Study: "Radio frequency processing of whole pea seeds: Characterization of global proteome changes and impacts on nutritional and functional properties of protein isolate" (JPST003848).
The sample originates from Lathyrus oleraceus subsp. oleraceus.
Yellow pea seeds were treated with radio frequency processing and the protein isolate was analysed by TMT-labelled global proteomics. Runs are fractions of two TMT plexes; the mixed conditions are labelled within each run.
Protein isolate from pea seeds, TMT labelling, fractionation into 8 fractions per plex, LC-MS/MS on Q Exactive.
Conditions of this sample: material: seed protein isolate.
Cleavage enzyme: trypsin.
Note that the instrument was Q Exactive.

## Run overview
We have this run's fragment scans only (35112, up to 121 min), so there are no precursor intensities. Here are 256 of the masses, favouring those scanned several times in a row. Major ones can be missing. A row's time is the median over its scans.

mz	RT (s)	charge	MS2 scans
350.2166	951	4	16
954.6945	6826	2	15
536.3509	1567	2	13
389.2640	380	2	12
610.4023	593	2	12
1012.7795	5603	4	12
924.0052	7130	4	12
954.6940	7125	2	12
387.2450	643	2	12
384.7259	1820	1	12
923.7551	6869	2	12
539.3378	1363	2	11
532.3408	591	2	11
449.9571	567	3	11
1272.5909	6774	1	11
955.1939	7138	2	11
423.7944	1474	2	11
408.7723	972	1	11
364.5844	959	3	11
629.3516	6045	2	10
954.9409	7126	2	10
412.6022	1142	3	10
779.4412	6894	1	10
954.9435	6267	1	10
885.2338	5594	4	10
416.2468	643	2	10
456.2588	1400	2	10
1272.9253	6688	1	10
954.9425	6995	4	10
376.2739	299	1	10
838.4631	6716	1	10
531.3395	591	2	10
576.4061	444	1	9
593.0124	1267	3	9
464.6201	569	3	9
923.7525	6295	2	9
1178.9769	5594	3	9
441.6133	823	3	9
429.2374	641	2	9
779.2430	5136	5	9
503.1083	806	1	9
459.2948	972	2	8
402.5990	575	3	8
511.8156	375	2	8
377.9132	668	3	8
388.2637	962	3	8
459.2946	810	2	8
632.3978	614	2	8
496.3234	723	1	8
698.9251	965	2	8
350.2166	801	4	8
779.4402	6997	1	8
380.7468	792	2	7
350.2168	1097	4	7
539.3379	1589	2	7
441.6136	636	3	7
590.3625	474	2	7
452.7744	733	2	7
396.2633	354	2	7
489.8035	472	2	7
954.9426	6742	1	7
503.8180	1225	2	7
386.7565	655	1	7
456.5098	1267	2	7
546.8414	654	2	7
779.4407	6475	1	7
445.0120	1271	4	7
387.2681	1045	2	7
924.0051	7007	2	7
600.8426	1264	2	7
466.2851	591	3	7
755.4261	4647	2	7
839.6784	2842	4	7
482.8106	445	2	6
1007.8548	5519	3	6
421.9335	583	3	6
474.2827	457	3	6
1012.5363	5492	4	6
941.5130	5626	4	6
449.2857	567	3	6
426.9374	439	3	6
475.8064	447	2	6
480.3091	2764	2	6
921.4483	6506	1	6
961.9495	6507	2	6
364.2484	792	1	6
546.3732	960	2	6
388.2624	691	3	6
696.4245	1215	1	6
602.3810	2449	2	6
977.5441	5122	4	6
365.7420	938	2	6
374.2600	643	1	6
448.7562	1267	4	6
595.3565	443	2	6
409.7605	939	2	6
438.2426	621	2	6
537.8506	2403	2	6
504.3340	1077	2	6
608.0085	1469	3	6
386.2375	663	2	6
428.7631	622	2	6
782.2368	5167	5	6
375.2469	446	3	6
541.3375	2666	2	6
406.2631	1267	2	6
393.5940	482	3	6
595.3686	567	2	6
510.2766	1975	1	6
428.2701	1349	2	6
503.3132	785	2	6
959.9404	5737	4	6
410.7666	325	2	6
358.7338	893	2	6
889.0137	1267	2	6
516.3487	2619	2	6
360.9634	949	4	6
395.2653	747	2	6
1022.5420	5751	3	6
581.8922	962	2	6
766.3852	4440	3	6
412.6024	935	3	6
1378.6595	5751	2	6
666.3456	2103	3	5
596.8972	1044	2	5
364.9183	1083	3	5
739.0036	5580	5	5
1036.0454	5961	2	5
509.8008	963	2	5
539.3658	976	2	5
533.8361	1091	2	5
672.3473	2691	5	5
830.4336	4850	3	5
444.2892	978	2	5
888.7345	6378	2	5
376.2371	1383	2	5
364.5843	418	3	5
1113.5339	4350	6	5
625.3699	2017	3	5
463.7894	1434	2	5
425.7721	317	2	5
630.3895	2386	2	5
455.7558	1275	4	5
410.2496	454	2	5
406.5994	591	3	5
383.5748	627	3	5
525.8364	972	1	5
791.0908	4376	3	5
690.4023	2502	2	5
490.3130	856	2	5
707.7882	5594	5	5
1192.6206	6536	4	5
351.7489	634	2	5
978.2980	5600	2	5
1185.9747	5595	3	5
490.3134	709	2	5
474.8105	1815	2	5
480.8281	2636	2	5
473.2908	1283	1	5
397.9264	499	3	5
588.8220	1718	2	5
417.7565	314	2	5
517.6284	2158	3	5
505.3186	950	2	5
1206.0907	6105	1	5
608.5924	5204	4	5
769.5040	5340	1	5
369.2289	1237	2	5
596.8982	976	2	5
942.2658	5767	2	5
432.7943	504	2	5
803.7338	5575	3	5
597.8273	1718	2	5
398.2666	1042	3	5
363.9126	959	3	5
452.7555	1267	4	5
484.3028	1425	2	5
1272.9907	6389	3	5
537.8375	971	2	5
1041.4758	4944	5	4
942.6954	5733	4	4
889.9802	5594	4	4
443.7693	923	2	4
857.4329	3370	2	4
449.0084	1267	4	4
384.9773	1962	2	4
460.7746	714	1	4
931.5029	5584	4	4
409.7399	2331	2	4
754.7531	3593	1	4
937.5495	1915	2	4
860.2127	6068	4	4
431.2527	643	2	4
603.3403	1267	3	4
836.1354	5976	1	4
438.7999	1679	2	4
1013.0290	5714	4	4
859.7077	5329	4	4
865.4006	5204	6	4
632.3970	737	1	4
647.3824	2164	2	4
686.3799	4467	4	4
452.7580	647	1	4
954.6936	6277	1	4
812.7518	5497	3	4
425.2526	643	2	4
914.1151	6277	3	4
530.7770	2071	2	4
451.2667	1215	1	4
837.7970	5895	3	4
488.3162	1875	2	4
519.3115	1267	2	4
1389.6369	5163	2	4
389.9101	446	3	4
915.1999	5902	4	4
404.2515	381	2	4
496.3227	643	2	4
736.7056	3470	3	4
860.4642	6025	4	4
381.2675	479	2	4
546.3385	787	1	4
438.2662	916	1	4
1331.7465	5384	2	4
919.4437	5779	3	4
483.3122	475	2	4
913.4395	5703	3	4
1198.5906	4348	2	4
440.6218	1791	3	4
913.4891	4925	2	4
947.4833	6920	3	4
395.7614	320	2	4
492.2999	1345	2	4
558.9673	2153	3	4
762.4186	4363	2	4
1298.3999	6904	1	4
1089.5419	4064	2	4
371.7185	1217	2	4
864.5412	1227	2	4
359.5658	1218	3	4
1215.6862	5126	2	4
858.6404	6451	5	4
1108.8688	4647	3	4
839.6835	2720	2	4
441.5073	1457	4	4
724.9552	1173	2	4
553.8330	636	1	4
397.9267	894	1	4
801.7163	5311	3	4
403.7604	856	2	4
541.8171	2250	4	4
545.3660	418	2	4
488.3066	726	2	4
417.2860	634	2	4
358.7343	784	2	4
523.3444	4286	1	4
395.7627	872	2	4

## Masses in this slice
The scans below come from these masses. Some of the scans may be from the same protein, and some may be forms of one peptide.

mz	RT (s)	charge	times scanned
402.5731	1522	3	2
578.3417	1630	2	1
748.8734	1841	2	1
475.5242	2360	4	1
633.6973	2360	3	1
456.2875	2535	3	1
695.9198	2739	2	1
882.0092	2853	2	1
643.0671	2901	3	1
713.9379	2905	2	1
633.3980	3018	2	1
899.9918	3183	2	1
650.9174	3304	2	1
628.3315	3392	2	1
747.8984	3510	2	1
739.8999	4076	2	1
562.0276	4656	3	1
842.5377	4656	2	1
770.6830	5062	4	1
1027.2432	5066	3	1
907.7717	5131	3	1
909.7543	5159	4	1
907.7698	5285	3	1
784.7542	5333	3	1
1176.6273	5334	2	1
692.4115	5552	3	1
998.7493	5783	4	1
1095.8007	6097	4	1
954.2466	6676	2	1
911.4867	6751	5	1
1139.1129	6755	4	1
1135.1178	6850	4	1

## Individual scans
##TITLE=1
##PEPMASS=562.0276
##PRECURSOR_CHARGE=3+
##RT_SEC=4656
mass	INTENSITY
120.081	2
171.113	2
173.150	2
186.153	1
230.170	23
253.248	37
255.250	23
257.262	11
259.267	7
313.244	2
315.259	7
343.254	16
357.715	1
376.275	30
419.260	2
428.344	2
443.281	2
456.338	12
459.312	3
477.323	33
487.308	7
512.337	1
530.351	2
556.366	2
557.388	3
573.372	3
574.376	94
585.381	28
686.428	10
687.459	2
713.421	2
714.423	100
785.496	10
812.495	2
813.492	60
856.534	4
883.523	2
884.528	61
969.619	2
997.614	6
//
Fragment ions:
ion	m/z
internal VA	171.113
tag ion	230.170
a1	315.259
b1	343.254
y1	376.275
a2	428.344
b2	456.338
y2-H2O	459.312
y2	477.323
y3-H2O	556.366
a3	557.388
y3	574.376
b3	585.381
a4	686.428
y4	687.459
b4	714.423
a5	785.496
b5	813.492
a6	856.534
b6	884.528
a7	969.619
b7	997.614
Top candidate: (+229.16)-ILEEVALIPTK(+229.16) (prob. 0.99)

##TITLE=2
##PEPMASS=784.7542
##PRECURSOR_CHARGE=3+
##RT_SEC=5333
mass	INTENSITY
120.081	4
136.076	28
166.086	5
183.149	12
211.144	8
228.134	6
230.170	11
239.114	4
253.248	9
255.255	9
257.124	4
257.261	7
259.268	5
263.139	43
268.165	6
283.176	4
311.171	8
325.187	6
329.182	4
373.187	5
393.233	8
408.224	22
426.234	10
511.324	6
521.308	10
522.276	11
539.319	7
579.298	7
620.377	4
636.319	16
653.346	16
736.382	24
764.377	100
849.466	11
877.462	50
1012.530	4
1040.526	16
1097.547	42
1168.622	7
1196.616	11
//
Fragment ions:
ion	m/z
imm F	120.081
imm Y	136.076
y1	166.086
internal PL-CO	183.149
internal PL	211.144
internal VQ	228.134
tag ion	230.170
internal QQ	257.124
y2	263.139
internal PLG	268.165
internal PLGG	325.187
internal LGGT	329.182
y3-H2O	373.187
b1	393.233
internal PLGGT	426.234
b2	522.276
internal PLGGTI	539.319
b3	579.298
b4	636.319
a5	736.382
b5	764.377
a6	849.466
b6	877.462
a7	1012.530
b7	1040.526
b8	1097.547
a9	1168.622
b9	1196.616
Top candidate: (+229.16)-YEGGQIYGVPLGGTIVQQPF (prob. 0.99)

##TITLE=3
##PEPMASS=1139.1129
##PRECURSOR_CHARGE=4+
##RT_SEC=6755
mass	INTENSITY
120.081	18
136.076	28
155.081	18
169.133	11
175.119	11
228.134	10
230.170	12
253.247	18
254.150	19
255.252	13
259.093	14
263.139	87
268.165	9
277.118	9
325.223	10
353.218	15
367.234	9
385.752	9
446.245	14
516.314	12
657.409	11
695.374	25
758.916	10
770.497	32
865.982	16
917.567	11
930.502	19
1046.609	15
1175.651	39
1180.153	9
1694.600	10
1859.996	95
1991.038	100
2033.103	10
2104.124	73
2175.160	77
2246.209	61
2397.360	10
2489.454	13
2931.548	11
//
Fragment ions:
ion	m/z
imm F	120.081
internal VQ	228.134
tag ion	230.170
y2	263.139
internal PVA	268.165
internal PVAV	367.234
b2	446.245
b9++	758.916
b11++	865.982
b12++	930.502
b17++	1180.153
b12	1859.996
b13	1991.038
b14	2104.124
b15	2175.160
b16	2246.209
Top candidate: (+229.16)-TDQIEVDK(+229.16)ETLEMLAALGMSEIP(+15.99)GVVQVDPVAVQPIPF (prob. 0.65); alternatively (+229.16)-TDQIEVDK(+229.16)ETLEMLAALGM(+15.99)SEIPGVVQVDPVAVQPIPF (prob. 0.15); alternatively (+229.16)-TDQIEVDK(+229.16)ETLEMLAALGMSEIPGVVQVDPVAVQP(+15.99)IPF (prob. 0.05)

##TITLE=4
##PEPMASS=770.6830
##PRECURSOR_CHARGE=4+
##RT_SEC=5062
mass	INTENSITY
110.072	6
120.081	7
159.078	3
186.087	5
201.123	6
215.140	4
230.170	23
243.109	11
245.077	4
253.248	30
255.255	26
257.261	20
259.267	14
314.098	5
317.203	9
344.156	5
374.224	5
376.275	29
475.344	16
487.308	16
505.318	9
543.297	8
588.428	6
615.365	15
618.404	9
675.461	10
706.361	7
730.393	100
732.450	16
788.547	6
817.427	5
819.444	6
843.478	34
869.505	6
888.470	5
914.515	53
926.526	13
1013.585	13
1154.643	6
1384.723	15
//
Fragment ions:
ion	m/z
imm H	110.072
internal TG	159.078
internal GQ	186.087
internal LT	215.140
tag ion	230.170
internal GGQ	243.109
internal ED	245.077
b1	317.203
internal TGGQ	344.156
b2	374.224
y1	376.275
b3	487.308
y2	505.318
b4	615.365
y3	618.404
b5	730.393
y4	732.450
b6	843.478
y5	869.505
b7	914.515
y6	926.526
b8	1013.585
y8	1154.643
y10	1384.723
Top candidate: (+229.16)-SGLQDLAVLTGGQLITEDLGHNLEK(+229.16) (prob. 0.99)

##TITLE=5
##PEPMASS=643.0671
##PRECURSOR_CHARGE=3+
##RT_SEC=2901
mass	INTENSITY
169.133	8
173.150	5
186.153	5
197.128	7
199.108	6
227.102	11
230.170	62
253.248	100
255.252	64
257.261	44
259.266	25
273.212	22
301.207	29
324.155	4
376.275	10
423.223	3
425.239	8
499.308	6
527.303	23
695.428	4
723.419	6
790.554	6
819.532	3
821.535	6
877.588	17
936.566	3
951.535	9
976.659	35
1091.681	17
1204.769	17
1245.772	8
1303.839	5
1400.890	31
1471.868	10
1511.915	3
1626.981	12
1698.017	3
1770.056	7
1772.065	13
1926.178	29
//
Fragment ions:
ion	m/z
tag ion	230.170
a1	273.212
b1	301.207
internal PEP	324.155
y1	376.275
internal PEPV	423.223
internal PVLD	425.239
a3	499.308
b3	527.303
a5	695.428
b5	723.419
y3	790.554
y4	877.588
b7	951.535
y5	976.659
y6	1091.681
y7	1204.769
y8	1303.839
y9	1400.890
y10-H2O	1511.915
y11	1626.981
Top candidate: (+229.16)-APEPVLDVSGK(+229.16)K(+229.16) (prob. 0.99)

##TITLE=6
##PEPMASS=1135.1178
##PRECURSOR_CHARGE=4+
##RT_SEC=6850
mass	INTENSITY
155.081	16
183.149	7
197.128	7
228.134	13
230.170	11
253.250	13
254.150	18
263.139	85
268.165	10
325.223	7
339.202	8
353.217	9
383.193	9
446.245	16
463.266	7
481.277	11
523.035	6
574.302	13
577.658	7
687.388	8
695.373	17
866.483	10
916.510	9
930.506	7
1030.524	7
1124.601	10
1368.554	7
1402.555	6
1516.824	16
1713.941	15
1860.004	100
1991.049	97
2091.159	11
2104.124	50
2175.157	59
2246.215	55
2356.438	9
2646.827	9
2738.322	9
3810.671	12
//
Fragment ions:
ion	m/z
internal PG	155.081
internal PV	197.128
internal VQ	228.134
tag ion	230.170
internal PGV	254.150
y2	263.139
internal IPG	268.165
internal QPI	339.202
internal PGVV	353.217
internal DPVA	383.193
b2	446.245
internal PGVVQ	481.277
b3	574.302
b4	687.388
b12++	930.506
b7	1030.524
b9	1516.824
b11-NH3	1713.941
b12	1860.004
b13	1991.049
b14	2104.124
b15	2175.157
b16	2246.215
Top candidate: (+229.16)-TDQIEVDK(+229.16)ETLEMLAALGMSEIPGVVQVDPVAVQPIPF (prob. 0.90)

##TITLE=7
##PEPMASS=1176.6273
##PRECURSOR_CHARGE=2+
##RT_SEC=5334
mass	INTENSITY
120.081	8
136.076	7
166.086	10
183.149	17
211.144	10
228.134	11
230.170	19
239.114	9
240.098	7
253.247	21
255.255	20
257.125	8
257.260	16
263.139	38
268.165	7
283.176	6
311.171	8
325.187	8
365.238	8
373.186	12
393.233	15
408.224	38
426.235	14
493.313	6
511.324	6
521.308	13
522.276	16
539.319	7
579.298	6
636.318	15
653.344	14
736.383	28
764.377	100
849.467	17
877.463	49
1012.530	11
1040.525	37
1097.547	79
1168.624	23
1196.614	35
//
Same neutral mass as scan 2, at another charge and at about the same time. The peaks in common include scan 2's b4, b5, b6, b7, b8, b9, y1 and y2.
Fragment ions:
ion	m/z
imm F	120.081
imm Y	136.076
y1	166.086
internal PL-CO	183.149
internal PL	211.144
internal VQ	228.134
tag ion	230.170
internal QQ	257.125
y2	263.139
internal PLG	268.165
internal PLGG	325.187
a1	365.238
y3-H2O	373.186
b1	393.233
internal PLGGT	426.235
b2	522.276
internal PLGGTI	539.319
b3	579.298
b4	636.318
a5	736.383
b5	764.377
a6	849.467
b6	877.463
a7	1012.530
b7	1040.525
b8	1097.547
a9	1168.624
b9	1196.614
Top candidate: (+229.16)-YEGGQIYGVPLGGTIVQQPF (prob. 0.99)

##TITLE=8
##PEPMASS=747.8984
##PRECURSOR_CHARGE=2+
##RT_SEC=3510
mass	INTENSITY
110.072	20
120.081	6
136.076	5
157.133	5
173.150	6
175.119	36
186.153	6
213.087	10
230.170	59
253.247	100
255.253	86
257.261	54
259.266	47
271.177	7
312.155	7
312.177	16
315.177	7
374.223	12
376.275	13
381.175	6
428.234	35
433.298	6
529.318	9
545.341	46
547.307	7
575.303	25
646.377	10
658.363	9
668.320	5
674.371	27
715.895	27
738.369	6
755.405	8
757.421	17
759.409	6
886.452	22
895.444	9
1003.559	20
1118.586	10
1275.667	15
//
Fragment ions:
ion	m/z
imm F	120.081
y1	175.119
tag ion	230.170
y2-NH3	271.177
b2-CH4SO	428.234
y5	545.341
b3-CH4SO	575.303
b4-CH4SO	674.371
p-CH4SO++	715.895
b4	738.369
y7	757.421
b6-CH4SO	886.452
y9	1003.559
y10	1118.586
Top candidate: (+229.16)-M(+15.99)DFVPDVSAIR (prob. 0.99)

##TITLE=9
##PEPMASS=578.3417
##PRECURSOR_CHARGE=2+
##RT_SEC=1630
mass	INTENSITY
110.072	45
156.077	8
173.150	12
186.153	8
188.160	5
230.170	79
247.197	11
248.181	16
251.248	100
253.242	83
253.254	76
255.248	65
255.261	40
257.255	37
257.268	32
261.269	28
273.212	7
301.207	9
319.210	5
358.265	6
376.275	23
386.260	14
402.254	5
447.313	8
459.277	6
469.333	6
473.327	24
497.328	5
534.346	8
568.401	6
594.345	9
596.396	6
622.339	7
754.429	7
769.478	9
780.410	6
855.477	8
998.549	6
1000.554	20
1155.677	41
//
Fragment ions:
ion	m/z
tag ion	230.170
a1	273.212
b1	301.207
y1-H2O	358.265
y1	376.275
b2	402.254
y2	447.313
b3	459.277
y3	534.346
a4	594.345
b4	622.339
y5	754.429
b6	780.410
y6	855.477
p	1155.677
Top candidate: (+229.16)-ATGYSAK(+229.16) (prob. 0.90)

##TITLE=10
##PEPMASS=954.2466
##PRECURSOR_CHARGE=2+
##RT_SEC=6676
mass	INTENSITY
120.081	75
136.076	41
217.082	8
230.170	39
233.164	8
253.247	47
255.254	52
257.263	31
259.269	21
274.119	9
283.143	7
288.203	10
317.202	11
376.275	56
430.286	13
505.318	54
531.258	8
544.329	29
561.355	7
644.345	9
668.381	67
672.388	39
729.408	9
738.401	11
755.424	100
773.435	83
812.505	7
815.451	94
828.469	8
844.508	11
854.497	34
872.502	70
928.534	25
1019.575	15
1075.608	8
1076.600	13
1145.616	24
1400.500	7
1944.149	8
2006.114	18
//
Fragment ions: no assignments
Top candidate: none found

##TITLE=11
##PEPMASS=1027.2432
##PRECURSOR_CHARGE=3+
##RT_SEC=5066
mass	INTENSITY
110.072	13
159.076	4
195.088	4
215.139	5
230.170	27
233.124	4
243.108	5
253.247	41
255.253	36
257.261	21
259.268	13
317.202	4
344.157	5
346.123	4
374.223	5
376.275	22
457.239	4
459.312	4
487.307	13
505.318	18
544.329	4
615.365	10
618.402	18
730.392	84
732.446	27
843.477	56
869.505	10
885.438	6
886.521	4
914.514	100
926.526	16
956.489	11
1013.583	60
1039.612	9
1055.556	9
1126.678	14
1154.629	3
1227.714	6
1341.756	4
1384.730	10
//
The same neutral mass as scan 4, in a different charge state and at about the same time. The peaks in common include that scan's y1, y2, y3, y4, y5, y6, y8 and y10.
Fragment ions:
ion	m/z
imm H	110.072
internal TG	159.076
internal GH	195.088
internal LT	215.139
tag ion	230.170
internal GGQ	243.108
b1	317.202
internal TGGQ	344.157
internal TED	346.123
b2	374.223
y1	376.275
a3	459.312
b3	487.307
y2	505.318
b4	615.365
y3	618.402
b5	730.392
y4	732.446
b6	843.477
y5	869.505
a7	886.521
b7	914.514
y6	926.526
b8	1013.583
y7	1039.612
y8	1154.629
b10	1227.714
b12	1341.756
y10	1384.730
Top candidate: (+229.16)-SGLQDLAVLTGGQLITEDLGHNLEK(+229.16) (prob. 0.99)

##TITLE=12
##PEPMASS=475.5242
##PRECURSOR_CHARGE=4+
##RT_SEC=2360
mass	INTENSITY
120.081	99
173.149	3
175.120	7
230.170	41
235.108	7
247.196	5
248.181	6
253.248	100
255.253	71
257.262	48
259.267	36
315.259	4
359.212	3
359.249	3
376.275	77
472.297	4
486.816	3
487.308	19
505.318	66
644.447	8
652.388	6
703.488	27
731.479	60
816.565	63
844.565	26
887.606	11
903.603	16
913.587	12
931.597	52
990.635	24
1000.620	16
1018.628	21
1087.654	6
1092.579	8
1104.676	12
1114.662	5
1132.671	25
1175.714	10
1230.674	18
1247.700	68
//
Fragment ions:
ion	m/z
imm F	120.081
tag ion	230.170
y1-NH3	359.249
y1	376.275
y2-H2O	487.308
y2	505.318
b2	644.447
y3	652.388
a3	703.488
b3	731.479
a4	816.565
b4	844.565
a5	903.603
b5-H2O	913.587
b5	931.597
a6	990.635
b6-H2O	1000.620
b6	1018.628
a7	1104.676
b7-H2O	1114.662
b7	1132.671
b8-NH3	1230.674
b8	1247.700
Top candidate: (+229.16)-K(+229.16)GSISSNDFEK(+229.16) (prob. 0.99)

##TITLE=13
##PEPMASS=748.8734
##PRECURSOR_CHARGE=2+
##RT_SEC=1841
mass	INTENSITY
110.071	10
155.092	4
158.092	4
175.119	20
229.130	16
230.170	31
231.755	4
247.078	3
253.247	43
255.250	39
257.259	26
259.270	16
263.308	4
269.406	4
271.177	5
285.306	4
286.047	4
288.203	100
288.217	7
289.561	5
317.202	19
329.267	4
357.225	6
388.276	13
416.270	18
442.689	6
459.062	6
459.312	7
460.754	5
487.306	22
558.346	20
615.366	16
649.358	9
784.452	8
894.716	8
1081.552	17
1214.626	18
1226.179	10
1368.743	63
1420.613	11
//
Fragment ions:
ion	m/z
y1-NH3	158.092
y1	175.119
tag ion	230.170
y2-NH3	271.177
y2	288.203
b1	317.202
a2	388.276
b2	416.270
a3	459.312
b3	487.306
b4	558.346
b5	615.366
Top candidate: (+229.16)-SVAAGM(+15.99)NAM(+15.99)DLR (prob. 0.99)

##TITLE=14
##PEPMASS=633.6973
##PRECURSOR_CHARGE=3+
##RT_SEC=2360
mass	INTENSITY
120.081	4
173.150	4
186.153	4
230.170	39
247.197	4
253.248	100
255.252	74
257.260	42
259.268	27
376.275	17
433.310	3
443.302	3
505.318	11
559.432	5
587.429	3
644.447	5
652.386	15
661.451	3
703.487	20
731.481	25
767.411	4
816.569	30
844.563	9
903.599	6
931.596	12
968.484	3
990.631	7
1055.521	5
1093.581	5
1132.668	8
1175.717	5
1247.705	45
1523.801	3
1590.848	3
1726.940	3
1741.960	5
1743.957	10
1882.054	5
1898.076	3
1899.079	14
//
The same neutral mass as scan 12, at another charge and at about the same time. The peaks in common include that scan's b3, b4, b5, b7, b8, y1, y2 and y3.
Fragment ions:
ion	m/z
imm F	120.081
tag ion	230.170
y1	376.275
y2	505.318
a1	559.432
b1	587.429
b2	644.447
y3	652.386
a3	703.487
b3	731.481
y4	767.411
a4	816.569
b4	844.563
a5	903.599
b5	931.596
y6	968.484
y7	1055.521
b7	1132.668
b8	1247.705
b10	1523.801
p	1899.079
Top candidate: (+229.16)-K(+229.16)GSISSNDFEK(+229.16) (prob. 0.99)

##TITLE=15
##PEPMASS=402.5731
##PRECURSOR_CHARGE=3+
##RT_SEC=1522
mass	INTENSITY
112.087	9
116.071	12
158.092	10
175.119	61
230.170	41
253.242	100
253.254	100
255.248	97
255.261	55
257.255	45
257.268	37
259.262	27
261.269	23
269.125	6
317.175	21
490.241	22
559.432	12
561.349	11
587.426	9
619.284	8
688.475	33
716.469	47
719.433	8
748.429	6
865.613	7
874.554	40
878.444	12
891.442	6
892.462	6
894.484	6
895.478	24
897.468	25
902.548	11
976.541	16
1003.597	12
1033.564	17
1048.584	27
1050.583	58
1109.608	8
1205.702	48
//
Fragment ions:
ion	m/z
imm R-NH3	112.087
y1-NH3	158.092
y1	175.119
tag ion	230.170
y5	490.241
a1	559.432
b1	587.426
y6	619.284
a2	688.475
b2	716.469
p	1205.702
Top candidate: (+229.16)-K(+229.16)EGSNGR (prob. 0.40)

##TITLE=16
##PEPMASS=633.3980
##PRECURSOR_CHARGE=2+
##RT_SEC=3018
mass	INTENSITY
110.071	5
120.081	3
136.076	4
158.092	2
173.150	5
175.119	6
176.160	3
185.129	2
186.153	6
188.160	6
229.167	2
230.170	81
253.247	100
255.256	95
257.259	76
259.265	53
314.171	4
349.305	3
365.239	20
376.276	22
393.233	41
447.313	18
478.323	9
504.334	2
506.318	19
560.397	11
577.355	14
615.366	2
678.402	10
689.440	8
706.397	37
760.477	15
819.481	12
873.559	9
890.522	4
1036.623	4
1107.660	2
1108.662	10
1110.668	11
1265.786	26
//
Fragment ions:
ion	m/z
imm Y	136.076
tag ion	230.170
internal IAE	314.171
a1	365.239
y1	376.276
b1	393.233
y2	447.313
a2	478.323
b2	506.318
y3	560.397
b3	577.355
a4	678.402
y4	689.440
b4	706.397
y5	760.477
b5	819.481
y6	873.559
b6	890.522
p	1265.786
Top candidate: (+229.16)-YIAEIAK(+229.16) (prob. 0.98)

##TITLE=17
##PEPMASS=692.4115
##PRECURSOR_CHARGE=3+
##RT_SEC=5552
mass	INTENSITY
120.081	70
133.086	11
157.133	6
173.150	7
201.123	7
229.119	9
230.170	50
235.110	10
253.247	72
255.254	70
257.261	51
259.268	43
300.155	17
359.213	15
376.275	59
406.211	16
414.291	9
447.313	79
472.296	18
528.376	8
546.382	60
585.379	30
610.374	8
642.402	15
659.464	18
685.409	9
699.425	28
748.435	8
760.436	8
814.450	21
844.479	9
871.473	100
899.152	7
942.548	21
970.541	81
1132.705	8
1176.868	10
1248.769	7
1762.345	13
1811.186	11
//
Fragment ions:
ion	m/z
imm F	120.081
tag ion	230.170
internal LAD	300.155
b1	359.213
y1	376.275
y2	447.313
b2	472.296
y3	546.382
b3	585.379
b4	642.402
y4	659.464
b5	699.425
b6	814.450
b7	871.473
a8	942.548
b8	970.541
Top candidate: (+229.16)-ELLGGN(+0.98)GVLADFLVAK(+229.16) (prob. 0.99)

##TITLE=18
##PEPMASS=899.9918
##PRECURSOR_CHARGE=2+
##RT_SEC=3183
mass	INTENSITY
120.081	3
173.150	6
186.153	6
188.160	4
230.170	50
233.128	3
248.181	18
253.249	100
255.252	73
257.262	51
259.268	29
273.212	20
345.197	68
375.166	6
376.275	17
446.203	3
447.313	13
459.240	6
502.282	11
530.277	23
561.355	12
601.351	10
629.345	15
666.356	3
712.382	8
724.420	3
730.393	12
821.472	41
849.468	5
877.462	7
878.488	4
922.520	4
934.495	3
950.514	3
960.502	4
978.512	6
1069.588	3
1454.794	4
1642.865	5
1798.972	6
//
Fragment ions:
ion	m/z
imm F	120.081
tag ion	230.170
b1	345.197
internal PYN	375.166
y1	376.275
internal PYNA	446.203
y2	447.313
b3	459.240
a4	502.282
b4	530.277
y3	561.355
a5	601.351
b5	629.345
b6-H2O	712.382
y4	724.420
b6	730.393
y5	821.472
a7	849.468
b7	877.462
y6	922.520
a8	950.514
b8-H2O	960.502
b8	978.512
y7	1069.588
y12	1454.794
p	1798.972
Top candidate: (+229.16)-N(+0.98)GGAVTFTPYNAK(+229.16) (prob. 0.99)

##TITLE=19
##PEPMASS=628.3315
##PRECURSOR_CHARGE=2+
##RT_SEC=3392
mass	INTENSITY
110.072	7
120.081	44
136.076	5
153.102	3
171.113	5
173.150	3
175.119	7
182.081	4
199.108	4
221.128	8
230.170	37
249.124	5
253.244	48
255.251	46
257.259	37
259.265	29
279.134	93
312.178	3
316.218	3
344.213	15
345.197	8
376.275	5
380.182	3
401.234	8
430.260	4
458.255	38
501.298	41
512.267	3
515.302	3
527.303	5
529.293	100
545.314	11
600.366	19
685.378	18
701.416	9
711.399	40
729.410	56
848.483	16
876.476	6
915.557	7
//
Fragment ions:
ion	m/z
imm F	120.081
imm Y	136.076
internal AV	171.113
y1	182.081
internal TP	199.108
internal TF-CO	221.128
tag ion	230.170
internal TF	249.124
y2	279.134
a1	316.218
b1	344.213
y3	380.182
b2	401.234
a3	430.260
b3	458.255
a4	501.298
b4-NH3	512.267
b4	529.293
a6	701.416
b6-H2O	711.399
b6	729.410
a7	848.483
b7	876.476
Top candidate: (+229.16)-NGGAVTFTPY (prob. 0.99)

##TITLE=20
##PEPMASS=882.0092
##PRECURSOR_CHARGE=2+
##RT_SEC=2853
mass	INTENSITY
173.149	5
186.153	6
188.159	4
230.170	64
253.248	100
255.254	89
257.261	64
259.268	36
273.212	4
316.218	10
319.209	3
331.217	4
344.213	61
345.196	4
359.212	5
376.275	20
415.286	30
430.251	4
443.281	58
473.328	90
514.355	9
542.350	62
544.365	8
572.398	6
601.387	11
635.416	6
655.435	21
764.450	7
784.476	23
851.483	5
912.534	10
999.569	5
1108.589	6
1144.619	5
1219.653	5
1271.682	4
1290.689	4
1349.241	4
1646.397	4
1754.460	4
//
Fragment ions:
ion	m/z
tag ion	230.170
a1	316.218
b1	344.213
y1	376.275
a2	415.286
b2	443.281
y2	473.328
a3	514.355
b3	542.350
y3	544.365
y4	601.387
b4	655.435
y5	764.450
b5	784.476
y6	851.483
b6	912.534
b7	999.569
y8	1108.589
b8-H2O	1144.619
b9	1219.653
b10	1290.689
Top candidate: (+229.16)-NVVIEQSYGAPK(+229.16) (prob. 0.99)

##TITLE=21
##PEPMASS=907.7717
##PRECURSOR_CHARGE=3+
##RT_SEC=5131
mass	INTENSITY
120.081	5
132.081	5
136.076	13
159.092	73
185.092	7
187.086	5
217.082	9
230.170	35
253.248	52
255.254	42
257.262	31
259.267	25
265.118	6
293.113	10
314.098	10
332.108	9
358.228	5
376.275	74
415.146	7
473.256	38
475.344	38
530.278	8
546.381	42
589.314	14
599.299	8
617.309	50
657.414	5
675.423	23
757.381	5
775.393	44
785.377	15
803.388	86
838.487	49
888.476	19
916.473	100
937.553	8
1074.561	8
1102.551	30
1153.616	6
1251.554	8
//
Fragment ions:
ion	m/z
imm Y	136.076
imm W	159.092
internal TD	217.082
tag ion	230.170
internal YE-CO	265.118
internal YE	293.113
internal TDD-H2O	314.098
internal TDD	332.108
b2	358.228
y1	376.275
b3	473.256
y2	475.344
b4	530.278
y3	546.381
a5	589.314
b5-H2O	599.299
b5	617.309
y4-H2O	657.414
y4	675.423
a6	775.393
b6-H2O	785.377
b6	803.388
y5	838.487
a7	888.476
b7	916.473
y6	937.553
a8	1074.561
b8	1102.551
b9	1251.554
Top candidate: [+229.1629]-GADGSWLWC[+45.9877]TTDDTVYEAVK[+229.1629] (prob. 0.90)

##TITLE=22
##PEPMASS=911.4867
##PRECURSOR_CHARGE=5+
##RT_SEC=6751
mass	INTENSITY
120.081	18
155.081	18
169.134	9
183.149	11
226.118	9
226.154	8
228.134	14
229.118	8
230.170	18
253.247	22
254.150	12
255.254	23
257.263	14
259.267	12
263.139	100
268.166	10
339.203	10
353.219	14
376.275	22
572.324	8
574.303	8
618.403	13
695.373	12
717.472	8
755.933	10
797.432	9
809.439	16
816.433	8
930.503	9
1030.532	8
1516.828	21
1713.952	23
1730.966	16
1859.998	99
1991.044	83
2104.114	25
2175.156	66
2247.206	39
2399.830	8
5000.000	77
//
Relative to scan 6, the neutral mass is about 15.96 Da heavier. Recurring here: scan 6's b7, b9, b12, b12++, b13, b14, b15 and y2.
Fragment ions:
ion	m/z
imm F	120.081
internal QP	226.118
internal VQ	228.134
internal EV	229.118
tag ion	230.170
y2	263.139
internal PVA	268.166
internal QPI	339.203
b3	574.303
b10++	809.439
b5	816.433
b12++	930.503
b7	1030.532
b9	1516.828
b11	1730.966
b12	1859.998
b13	1991.044
b14	2104.114
b15	2175.156
Top candidate: (+229.16)-TDQIEVDK(+229.16)ETLEMLAALGMSEIP(+15.99)GVVQVDPVAVQPIPF (prob. 0.65); alternatively (+229.16)-TDQIEVDK(+229.16)ETLEMLAALGM(+15.99)SEIPGVVQVDPVAVQPIPF (prob. 0.15)

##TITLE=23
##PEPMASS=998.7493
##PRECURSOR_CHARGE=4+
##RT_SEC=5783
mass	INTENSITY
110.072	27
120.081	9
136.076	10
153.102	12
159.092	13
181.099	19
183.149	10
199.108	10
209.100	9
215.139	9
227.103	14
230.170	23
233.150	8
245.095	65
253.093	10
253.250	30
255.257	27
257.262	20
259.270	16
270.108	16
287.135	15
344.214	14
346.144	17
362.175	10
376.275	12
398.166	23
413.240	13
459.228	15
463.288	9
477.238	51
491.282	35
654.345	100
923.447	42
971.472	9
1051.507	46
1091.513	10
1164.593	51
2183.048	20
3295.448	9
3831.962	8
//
Fragment ions:
ion	m/z
imm H	110.072
imm F	120.081
imm Y	136.076
imm W	159.092
internal PE-CO	199.108
y2-H2O	215.139
internal PE	227.103
tag ion	230.170
y2	233.150
internal PM(+15.99)	245.095
internal HD	253.093
internal PGD	270.108
b1	344.214
internal PM(+15.99)T	346.144
y3-H2O	362.175
internal PGDQ	398.166
y4-CH4SO	413.240
y4-H2O	459.228
a2	463.288
y4	477.238
b2	491.282
b3	654.345
b6	923.447
b14++	971.472
b7	1051.507
b8	1164.593
Top candidate: (+229.16)-NFYPGDQLPIWHDELEAHDSLLDIIGAPEPM(+15.99)TI (prob. 0.90)

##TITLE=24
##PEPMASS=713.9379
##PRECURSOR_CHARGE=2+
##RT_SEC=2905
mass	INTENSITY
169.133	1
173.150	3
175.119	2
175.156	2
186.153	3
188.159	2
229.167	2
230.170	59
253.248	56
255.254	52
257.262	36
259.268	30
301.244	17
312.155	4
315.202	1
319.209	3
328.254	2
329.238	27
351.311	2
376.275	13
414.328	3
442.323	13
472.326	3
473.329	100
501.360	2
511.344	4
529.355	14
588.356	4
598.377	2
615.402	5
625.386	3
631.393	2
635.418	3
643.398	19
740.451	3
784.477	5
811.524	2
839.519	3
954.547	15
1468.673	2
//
Fragment ions:
ion	m/z
tag ion	230.170
a1	301.244
internal PVD	312.155
b1	329.238
y1	376.275
a2	414.328
b2	442.323
y2	473.329
a3	501.360
b3-H2O	511.344
b3	529.355
y3	588.356
a4	615.402
b4-H2O	625.386
b4	643.398
b5	740.451
y5	784.477
a6	811.524
b6	839.519
b7	954.547
Top candidate: (+229.16)-VLSNPVDPK(+229.16) (prob. 0.99)

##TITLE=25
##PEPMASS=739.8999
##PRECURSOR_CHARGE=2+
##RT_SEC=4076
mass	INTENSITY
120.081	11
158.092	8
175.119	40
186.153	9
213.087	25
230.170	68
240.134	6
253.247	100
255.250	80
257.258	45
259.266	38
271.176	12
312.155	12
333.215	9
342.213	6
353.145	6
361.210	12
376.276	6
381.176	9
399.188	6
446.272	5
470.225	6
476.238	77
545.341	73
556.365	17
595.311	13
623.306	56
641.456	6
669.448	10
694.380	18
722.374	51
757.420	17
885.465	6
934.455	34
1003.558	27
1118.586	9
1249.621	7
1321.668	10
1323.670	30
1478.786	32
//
Relative to scan 8, the neutral mass is about 16.00 Da lighter. Recurring here: that scan's y1, y5, y7, y9 and y10. Moved by the same mass: scan 8's b4 to 722.374.
Fragment ions:
ion	m/z
imm F	120.081
y1-NH3	158.092
y1	175.119
internal PD	213.087
tag ion	230.170
y2-NH3	271.176
internal VPD	312.155
a1	333.215
y3-NH3	342.213
b1	361.210
internal PDVS	399.188
y4	446.272
internal PDVSA	470.225
b2	476.238
y5	545.341
a3	595.311
b3	623.306
a4	694.380
b4	722.374
y7	757.420
b6	934.455
y9	1003.558
y10	1118.586
p	1478.786
Top candidate: (+229.16)-MDFVPDVSAIR (prob. 0.99)

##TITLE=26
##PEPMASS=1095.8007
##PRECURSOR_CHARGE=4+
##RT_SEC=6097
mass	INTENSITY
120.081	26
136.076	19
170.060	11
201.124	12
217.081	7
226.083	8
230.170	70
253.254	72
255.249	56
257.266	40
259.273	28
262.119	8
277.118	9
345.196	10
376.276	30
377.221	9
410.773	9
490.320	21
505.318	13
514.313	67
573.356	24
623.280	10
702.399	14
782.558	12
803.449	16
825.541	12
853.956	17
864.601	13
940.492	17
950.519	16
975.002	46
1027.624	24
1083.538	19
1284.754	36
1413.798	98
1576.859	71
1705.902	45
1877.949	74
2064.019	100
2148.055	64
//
Fragment ions:
ion	m/z
imm F	120.081
imm Y	136.076
internal TV	201.124
internal SE	217.081
tag ion	230.170
internal NF	262.119
internal EF	277.118
b1	345.196
y1	376.276
y2	490.320
b5++	514.313
y3-CH4SO	573.356
y4-CH4SO	702.399
y5-CH4SO	803.449
y6-CH4SO	950.519
b14++	975.002
b5	1027.624
b8	1284.754
b9	1413.798
b10	1576.859
b11	1705.902
b13	1877.949
b15	2064.019
b16-NH3	2148.055
Top candidate: (+229.16)-DK(+229.16)LPDIGSEYEGDADTVSDAVEFVLQNFTEM(+15.99)NK(+229.16) (prob. 0.90)

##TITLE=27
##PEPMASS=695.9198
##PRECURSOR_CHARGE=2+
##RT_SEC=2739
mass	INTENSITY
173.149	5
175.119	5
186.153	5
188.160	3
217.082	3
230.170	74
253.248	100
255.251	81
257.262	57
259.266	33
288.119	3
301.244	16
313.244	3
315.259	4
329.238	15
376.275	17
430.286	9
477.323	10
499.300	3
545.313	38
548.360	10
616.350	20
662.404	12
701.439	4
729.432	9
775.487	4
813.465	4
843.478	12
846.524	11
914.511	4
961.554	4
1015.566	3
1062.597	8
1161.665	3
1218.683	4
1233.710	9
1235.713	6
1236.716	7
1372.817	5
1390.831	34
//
Fragment ions:
ion	m/z
tag ion	230.170
internal TDA	288.119
a1	301.244
b1	329.238
y1	376.275
b2	430.286
y2	477.323
b3	545.313
y3	548.360
b4	616.350
y4	662.404
a5	701.439
b5	729.432
y5	775.487
b6	843.478
y6	846.524
b7	914.511
y7	961.554
b8	1015.566
y8	1062.597
p	1390.831
Top candidate: (+229.16)-VTDALNATK(+229.16) (prob. 0.99)

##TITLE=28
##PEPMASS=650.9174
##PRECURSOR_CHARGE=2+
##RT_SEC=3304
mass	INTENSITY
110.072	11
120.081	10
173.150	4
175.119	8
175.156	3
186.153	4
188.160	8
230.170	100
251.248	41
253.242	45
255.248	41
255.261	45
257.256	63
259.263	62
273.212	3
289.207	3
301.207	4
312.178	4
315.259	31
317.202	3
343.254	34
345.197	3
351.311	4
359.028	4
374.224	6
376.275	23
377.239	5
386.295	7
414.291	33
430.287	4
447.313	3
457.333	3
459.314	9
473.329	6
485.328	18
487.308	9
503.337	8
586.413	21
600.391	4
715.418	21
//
Fragment ions:
ion	m/z
tag ion	230.170
a1	289.207
b1	317.202
b2	374.224
y1	376.275
a3	459.314
b3	487.308
y3	586.413
b4	600.391
b5	715.418
Top candidate: (+229.16)-SGIIDPLK(+229.16) (prob. 0.70)

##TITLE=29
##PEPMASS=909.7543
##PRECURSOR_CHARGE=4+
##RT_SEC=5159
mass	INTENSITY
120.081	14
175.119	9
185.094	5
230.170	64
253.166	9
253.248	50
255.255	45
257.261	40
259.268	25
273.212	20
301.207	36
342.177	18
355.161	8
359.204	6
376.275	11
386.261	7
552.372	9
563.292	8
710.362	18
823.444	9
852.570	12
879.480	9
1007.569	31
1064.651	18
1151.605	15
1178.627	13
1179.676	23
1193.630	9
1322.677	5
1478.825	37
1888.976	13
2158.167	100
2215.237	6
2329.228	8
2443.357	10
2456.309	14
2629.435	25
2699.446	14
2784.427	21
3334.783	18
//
Fragment ions:
ion	m/z
imm F	120.081
y1	175.119
tag ion	230.170
a1	273.212
b1	301.207
y3-NH3	342.177
internal PEQ	355.161
y3	359.204
internal PPK(+229.16)	552.372
y5	563.292
y6	710.362
y7	823.444
b4	852.570
internal PPK(+229.16)PDD	879.480
y9	1007.569
b6	1064.651
b7	1179.676
y11	1193.630
y12	1322.677
b10	1478.825
y17	1888.976
y19	2158.167
b16	2215.237
b18	2443.357
b20	2629.435
y25	2784.427
Top candidate: (+229.16)-APPK(+229.16)PDDIADIRPEQLVEADALIFGFPSR (prob. 0.99)

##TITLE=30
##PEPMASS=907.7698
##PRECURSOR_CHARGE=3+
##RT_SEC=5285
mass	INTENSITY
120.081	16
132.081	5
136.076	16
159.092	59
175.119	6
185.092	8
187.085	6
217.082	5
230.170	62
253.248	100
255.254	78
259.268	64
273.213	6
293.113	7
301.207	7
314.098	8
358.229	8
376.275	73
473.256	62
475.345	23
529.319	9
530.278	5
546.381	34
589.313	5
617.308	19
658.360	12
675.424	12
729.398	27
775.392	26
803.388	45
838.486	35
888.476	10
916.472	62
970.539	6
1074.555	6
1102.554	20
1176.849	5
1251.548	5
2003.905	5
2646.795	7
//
The same precursor as scan 21, but 3 min later. The peaks in common include scan 21's b7, b8, b9, y1, y2, y3, y4 and y5.
Fragment ions:
ion	m/z
imm Y	136.076
imm W	159.092
internal TD	217.082
tag ion	230.170
internal YE	293.113
b2	358.229
y1	376.275
b3	473.256
y2	475.345
b4	530.278
y3	546.381
a5	589.313
b5	617.308
y4	675.424
a6	775.392
b6	803.388
y5	838.486
a7	888.476
b7	916.472
a8	1074.555
b8	1102.554
b9	1251.548
Top candidate: [+229.1629]-GADGSWLWC[+45.9877]TTDDTVYEAVK[+229.1629] (prob. 0.90)

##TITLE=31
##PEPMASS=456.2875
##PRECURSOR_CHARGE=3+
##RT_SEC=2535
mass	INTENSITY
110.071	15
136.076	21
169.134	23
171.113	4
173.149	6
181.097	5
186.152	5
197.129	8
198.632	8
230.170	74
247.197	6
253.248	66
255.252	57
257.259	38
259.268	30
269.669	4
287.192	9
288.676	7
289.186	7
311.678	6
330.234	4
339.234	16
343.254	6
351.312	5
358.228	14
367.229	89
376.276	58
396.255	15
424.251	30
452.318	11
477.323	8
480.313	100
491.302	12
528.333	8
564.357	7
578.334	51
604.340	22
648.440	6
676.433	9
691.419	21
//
Fragment ions:
ion	m/z
imm H	110.071
internal PV-CO	169.134
internal PV	197.129
tag ion	230.170
b3++	289.186
a1	339.234
b1	367.229
y1	376.276
a2	452.318
b2	480.313
y2	491.302
y3	578.334
a4	648.440
b4	676.433
y4	691.419
Top candidate: (+229.16)-HIPVISDK(+229.16) (prob. 0.99)

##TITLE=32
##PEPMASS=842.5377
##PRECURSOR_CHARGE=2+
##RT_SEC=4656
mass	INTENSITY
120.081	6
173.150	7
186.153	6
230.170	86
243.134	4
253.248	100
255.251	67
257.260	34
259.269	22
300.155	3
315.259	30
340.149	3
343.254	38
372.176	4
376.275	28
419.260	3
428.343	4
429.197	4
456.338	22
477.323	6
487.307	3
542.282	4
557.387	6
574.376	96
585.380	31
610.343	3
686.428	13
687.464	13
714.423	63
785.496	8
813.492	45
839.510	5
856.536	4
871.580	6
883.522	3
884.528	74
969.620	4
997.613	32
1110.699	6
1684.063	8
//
Same neutral mass as scan 1, in a different charge state and at about the same time. The peaks in common include scan 1's b4, b5, b6, b7, y1, y2, y3 and y4.
Fragment ions:
ion	m/z
tag ion	230.170
internal LE	243.134
internal EVA	300.155
a1	315.259
b1	343.254
internal LEE	372.176
y1	376.275
a2	428.343
internal EEVA	429.197
b2	456.338
y2	477.323
a3	557.387
y3	574.376
b3	585.380
a4	686.428
y4	687.464
b4	714.423
a5	785.496
b5	813.492
a6	856.536
y6	871.580
b6	884.528
a7	969.620
b7	997.613
b8	1110.699
p	1684.063
Top candidate: (+229.16)-ILEEVALIPTK(+229.16) (prob. 0.99)

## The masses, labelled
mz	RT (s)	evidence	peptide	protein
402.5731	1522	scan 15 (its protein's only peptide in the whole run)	(+229.16)-K(+229.16)EGSNGR (only a guess)	Protein kinase domain-containing protein (A0A9D4XQ00), if the peptide is right (rests on one peptide)
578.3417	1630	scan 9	(+229.16)-ATGYSAK(+229.16)	Vacuolar protein sorting-associated protein 35 (A0A9D5B7Q8)
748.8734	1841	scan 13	(+229.16)-SVAAGM(+15.99)NAM(+15.99)DLR	Chaperonin CPN60-2, mitochondrial (A0A9D5ABC0)
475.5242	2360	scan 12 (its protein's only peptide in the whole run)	(+229.16)-K(+229.16)GSISSNDFEK(+229.16)	OEP16 (rests on one peptide)
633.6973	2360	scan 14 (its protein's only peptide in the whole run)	(+229.16)-K(+229.16)GSISSNDFEK(+229.16)	OEP16 (rests on one peptide)
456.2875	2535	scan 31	(+229.16)-HIPVISDK(+229.16)	CBS domain-containing protein cbsx3 (A0A9D5B9J6)
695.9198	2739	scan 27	(+229.16)-VTDALNATK(+229.16)	Chaperonin CPN60-2, mitochondrial (A0A9D5ABC0)
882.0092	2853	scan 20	(+229.16)-NVVIEQSYGAPK(+229.16)	Chaperonin CPN60-2, mitochondrial (A0A9D5ABC0)
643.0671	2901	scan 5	(+229.16)-APEPVLDVSGK(+229.16)K(+229.16)	Uncharacterized protein (A0A9D5BK51)
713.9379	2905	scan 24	(+229.16)-VLSNPVDPK(+229.16)	PB1 domain-containing protein (A0A9D5A842)
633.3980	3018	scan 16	(+229.16)-YIAEIAK(+229.16)	NAD(P)H dehydrogenase (quinone) (A0A9D4YAC3)
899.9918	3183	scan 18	(+229.16)-N(+0.98)GGAVTFTPYNAK(+229.16)	Uncharacterized protein (A0A9D5BK51)
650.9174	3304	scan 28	(+229.16)-SGIIDPLK(+229.16) (uncertain)	a variant or close relative of Chaperonin CPN60-2, mitochondrial (A0A9D5ABC0), if the peptide is right
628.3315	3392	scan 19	(+229.16)-NGGAVTFTPY	Uncharacterized protein (A0A9D5BK51)
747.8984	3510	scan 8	(+229.16)-M(+15.99)DFVPDVSAIR	a variant or close relative of 40S ribosomal protein S17 (A0A9D4YMK1)
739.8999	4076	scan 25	(+229.16)-MDFVPDVSAIR	a variant or close relative of 40S ribosomal protein S17 (A0A9D4YMK1)
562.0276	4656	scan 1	(+229.16)-ILEEVALIPTK(+229.16)	40S ribosomal protein S17 (A0A9D4YMK1)
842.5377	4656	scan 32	(+229.16)-ILEEVALIPTK(+229.16)	40S ribosomal protein S17 (A0A9D4YMK1)
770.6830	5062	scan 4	(+229.16)-SGLQDLAVLTGGQLITEDLGHNLEK(+229.16)	Chaperonin CPN60-2, mitochondrial (A0A9D5ABC0)
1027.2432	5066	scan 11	(+229.16)-SGLQDLAVLTGGQLITEDLGHNLEK(+229.16)	Chaperonin CPN60-2, mitochondrial (A0A9D5ABC0)
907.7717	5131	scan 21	[+229.1629]-GADGSWLWC[+45.9877]TTDDTVYEAVK[+229.1629]	CBS domain-containing protein cbsx3 (A0A9D5B9J6)
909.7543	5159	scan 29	(+229.16)-APPK(+229.16)PDDIADIRPEQLVEADALIFGFPSR	NAD(P)H dehydrogenase (quinone) (A0A9D4YAC3)
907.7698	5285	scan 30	[+229.1629]-GADGSWLWC[+45.9877]TTDDTVYEAVK[+229.1629]	CBS domain-containing protein cbsx3 (A0A9D5B9J6)
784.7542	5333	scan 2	(+229.16)-YEGGQIYGVPLGGTIVQQPF	Proteasome subunit beta (A0A9D4WIJ8)
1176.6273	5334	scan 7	(+229.16)-YEGGQIYGVPLGGTIVQQPF	Proteasome subunit beta (A0A9D4WIJ8)
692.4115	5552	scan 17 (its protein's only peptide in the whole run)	(+229.16)-ELLGGN(+0.98)GVLADFLVAK(+229.16)	Acyl-coenzyme A oxidase 4 (A0A9D4Y398) (rests on one peptide)
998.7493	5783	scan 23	(+229.16)-NFYPGDQLPIWHDELEAHDSLLDIIGAPEPM(+15.99)TI	Proteasome subunit beta (A0A9D4WIJ8)
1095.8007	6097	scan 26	(+229.16)-DK(+229.16)LPDIGSEYEGDADTVSDAVEFVLQNFTEM(+15.99)NK(+229.16)	Vacuolar protein sorting-associated protein 35 (A0A9D5B7Q8)
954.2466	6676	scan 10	unknown	-
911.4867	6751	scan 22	(+229.16)-TDQIEVDK(+229.16)ETLEMLAALGMSEIP(+15.99)GVVQVDPVAVQPIPF (uncertain)	40S ribosomal protein S17 (A0A9D4YMK1), if the peptide is right
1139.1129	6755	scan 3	(+229.16)-TDQIEVDK(+229.16)ETLEMLAALGMSEIP(+15.99)GVVQVDPVAVQPIPF (site uncertain)	40S ribosomal protein S17 (A0A9D4YMK1)
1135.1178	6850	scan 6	(+229.16)-TDQIEVDK(+229.16)ETLEMLAALGMSEIPGVVQVDPVAVQPIPF	40S ribosomal protein S17 (A0A9D4YMK1)

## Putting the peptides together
- Scans 1, 3, 6, 8, 25 and 32: 3 peptides of 40S ribosomal protein S17 (KIW84_010967, A0A9D4YMK1) or of its close relatives. Scan 22 may belong here too.
- Scans 2, 7 and 23: 2 peptides of Proteasome subunit beta (KIW84_050865, A0A9D4WIJ8). These scans cover residues 119-138 and 200-232 of its 232 residues.
- Scans 4, 11, 13, 20 and 27: 4 peptides of Chaperonin CPN60-2, mitochondrial (KIW84_064624, A0A9D5ABC0). These scans cover residues 68-79, 137-148, 318-342 and 427-435 of its 579 residues. Scan 28 may belong here too.
- Scans 5, 18 and 19: 3 peptides of Uncharacterized protein (KIW84_013360, A0A9D5BK51). These scans cover residues 22-33 and 81-93 of its 205 residues.
- Scans 9 and 26: 2 peptides of Vacuolar protein sorting-associated protein 35 (KIW84_024453, A0A9D5B7Q8). These scans cover residues 156-188 and 648-654 of its 792 residues.
- Scans 16 and 29: 2 peptides of NAD(P)H dehydrogenase (quinone) (KIW84_021896, A0A9D4YAC3). These scans cover residues 55-83 and 193-199 of its 203 residues.
- Scans 21, 30 and 31: 2 peptides of CBS domain-containing protein cbsx3 (KIW84_021576, A0A9D5B9J6). These scans cover residues 66-85 and 164-171 of its 205 residues.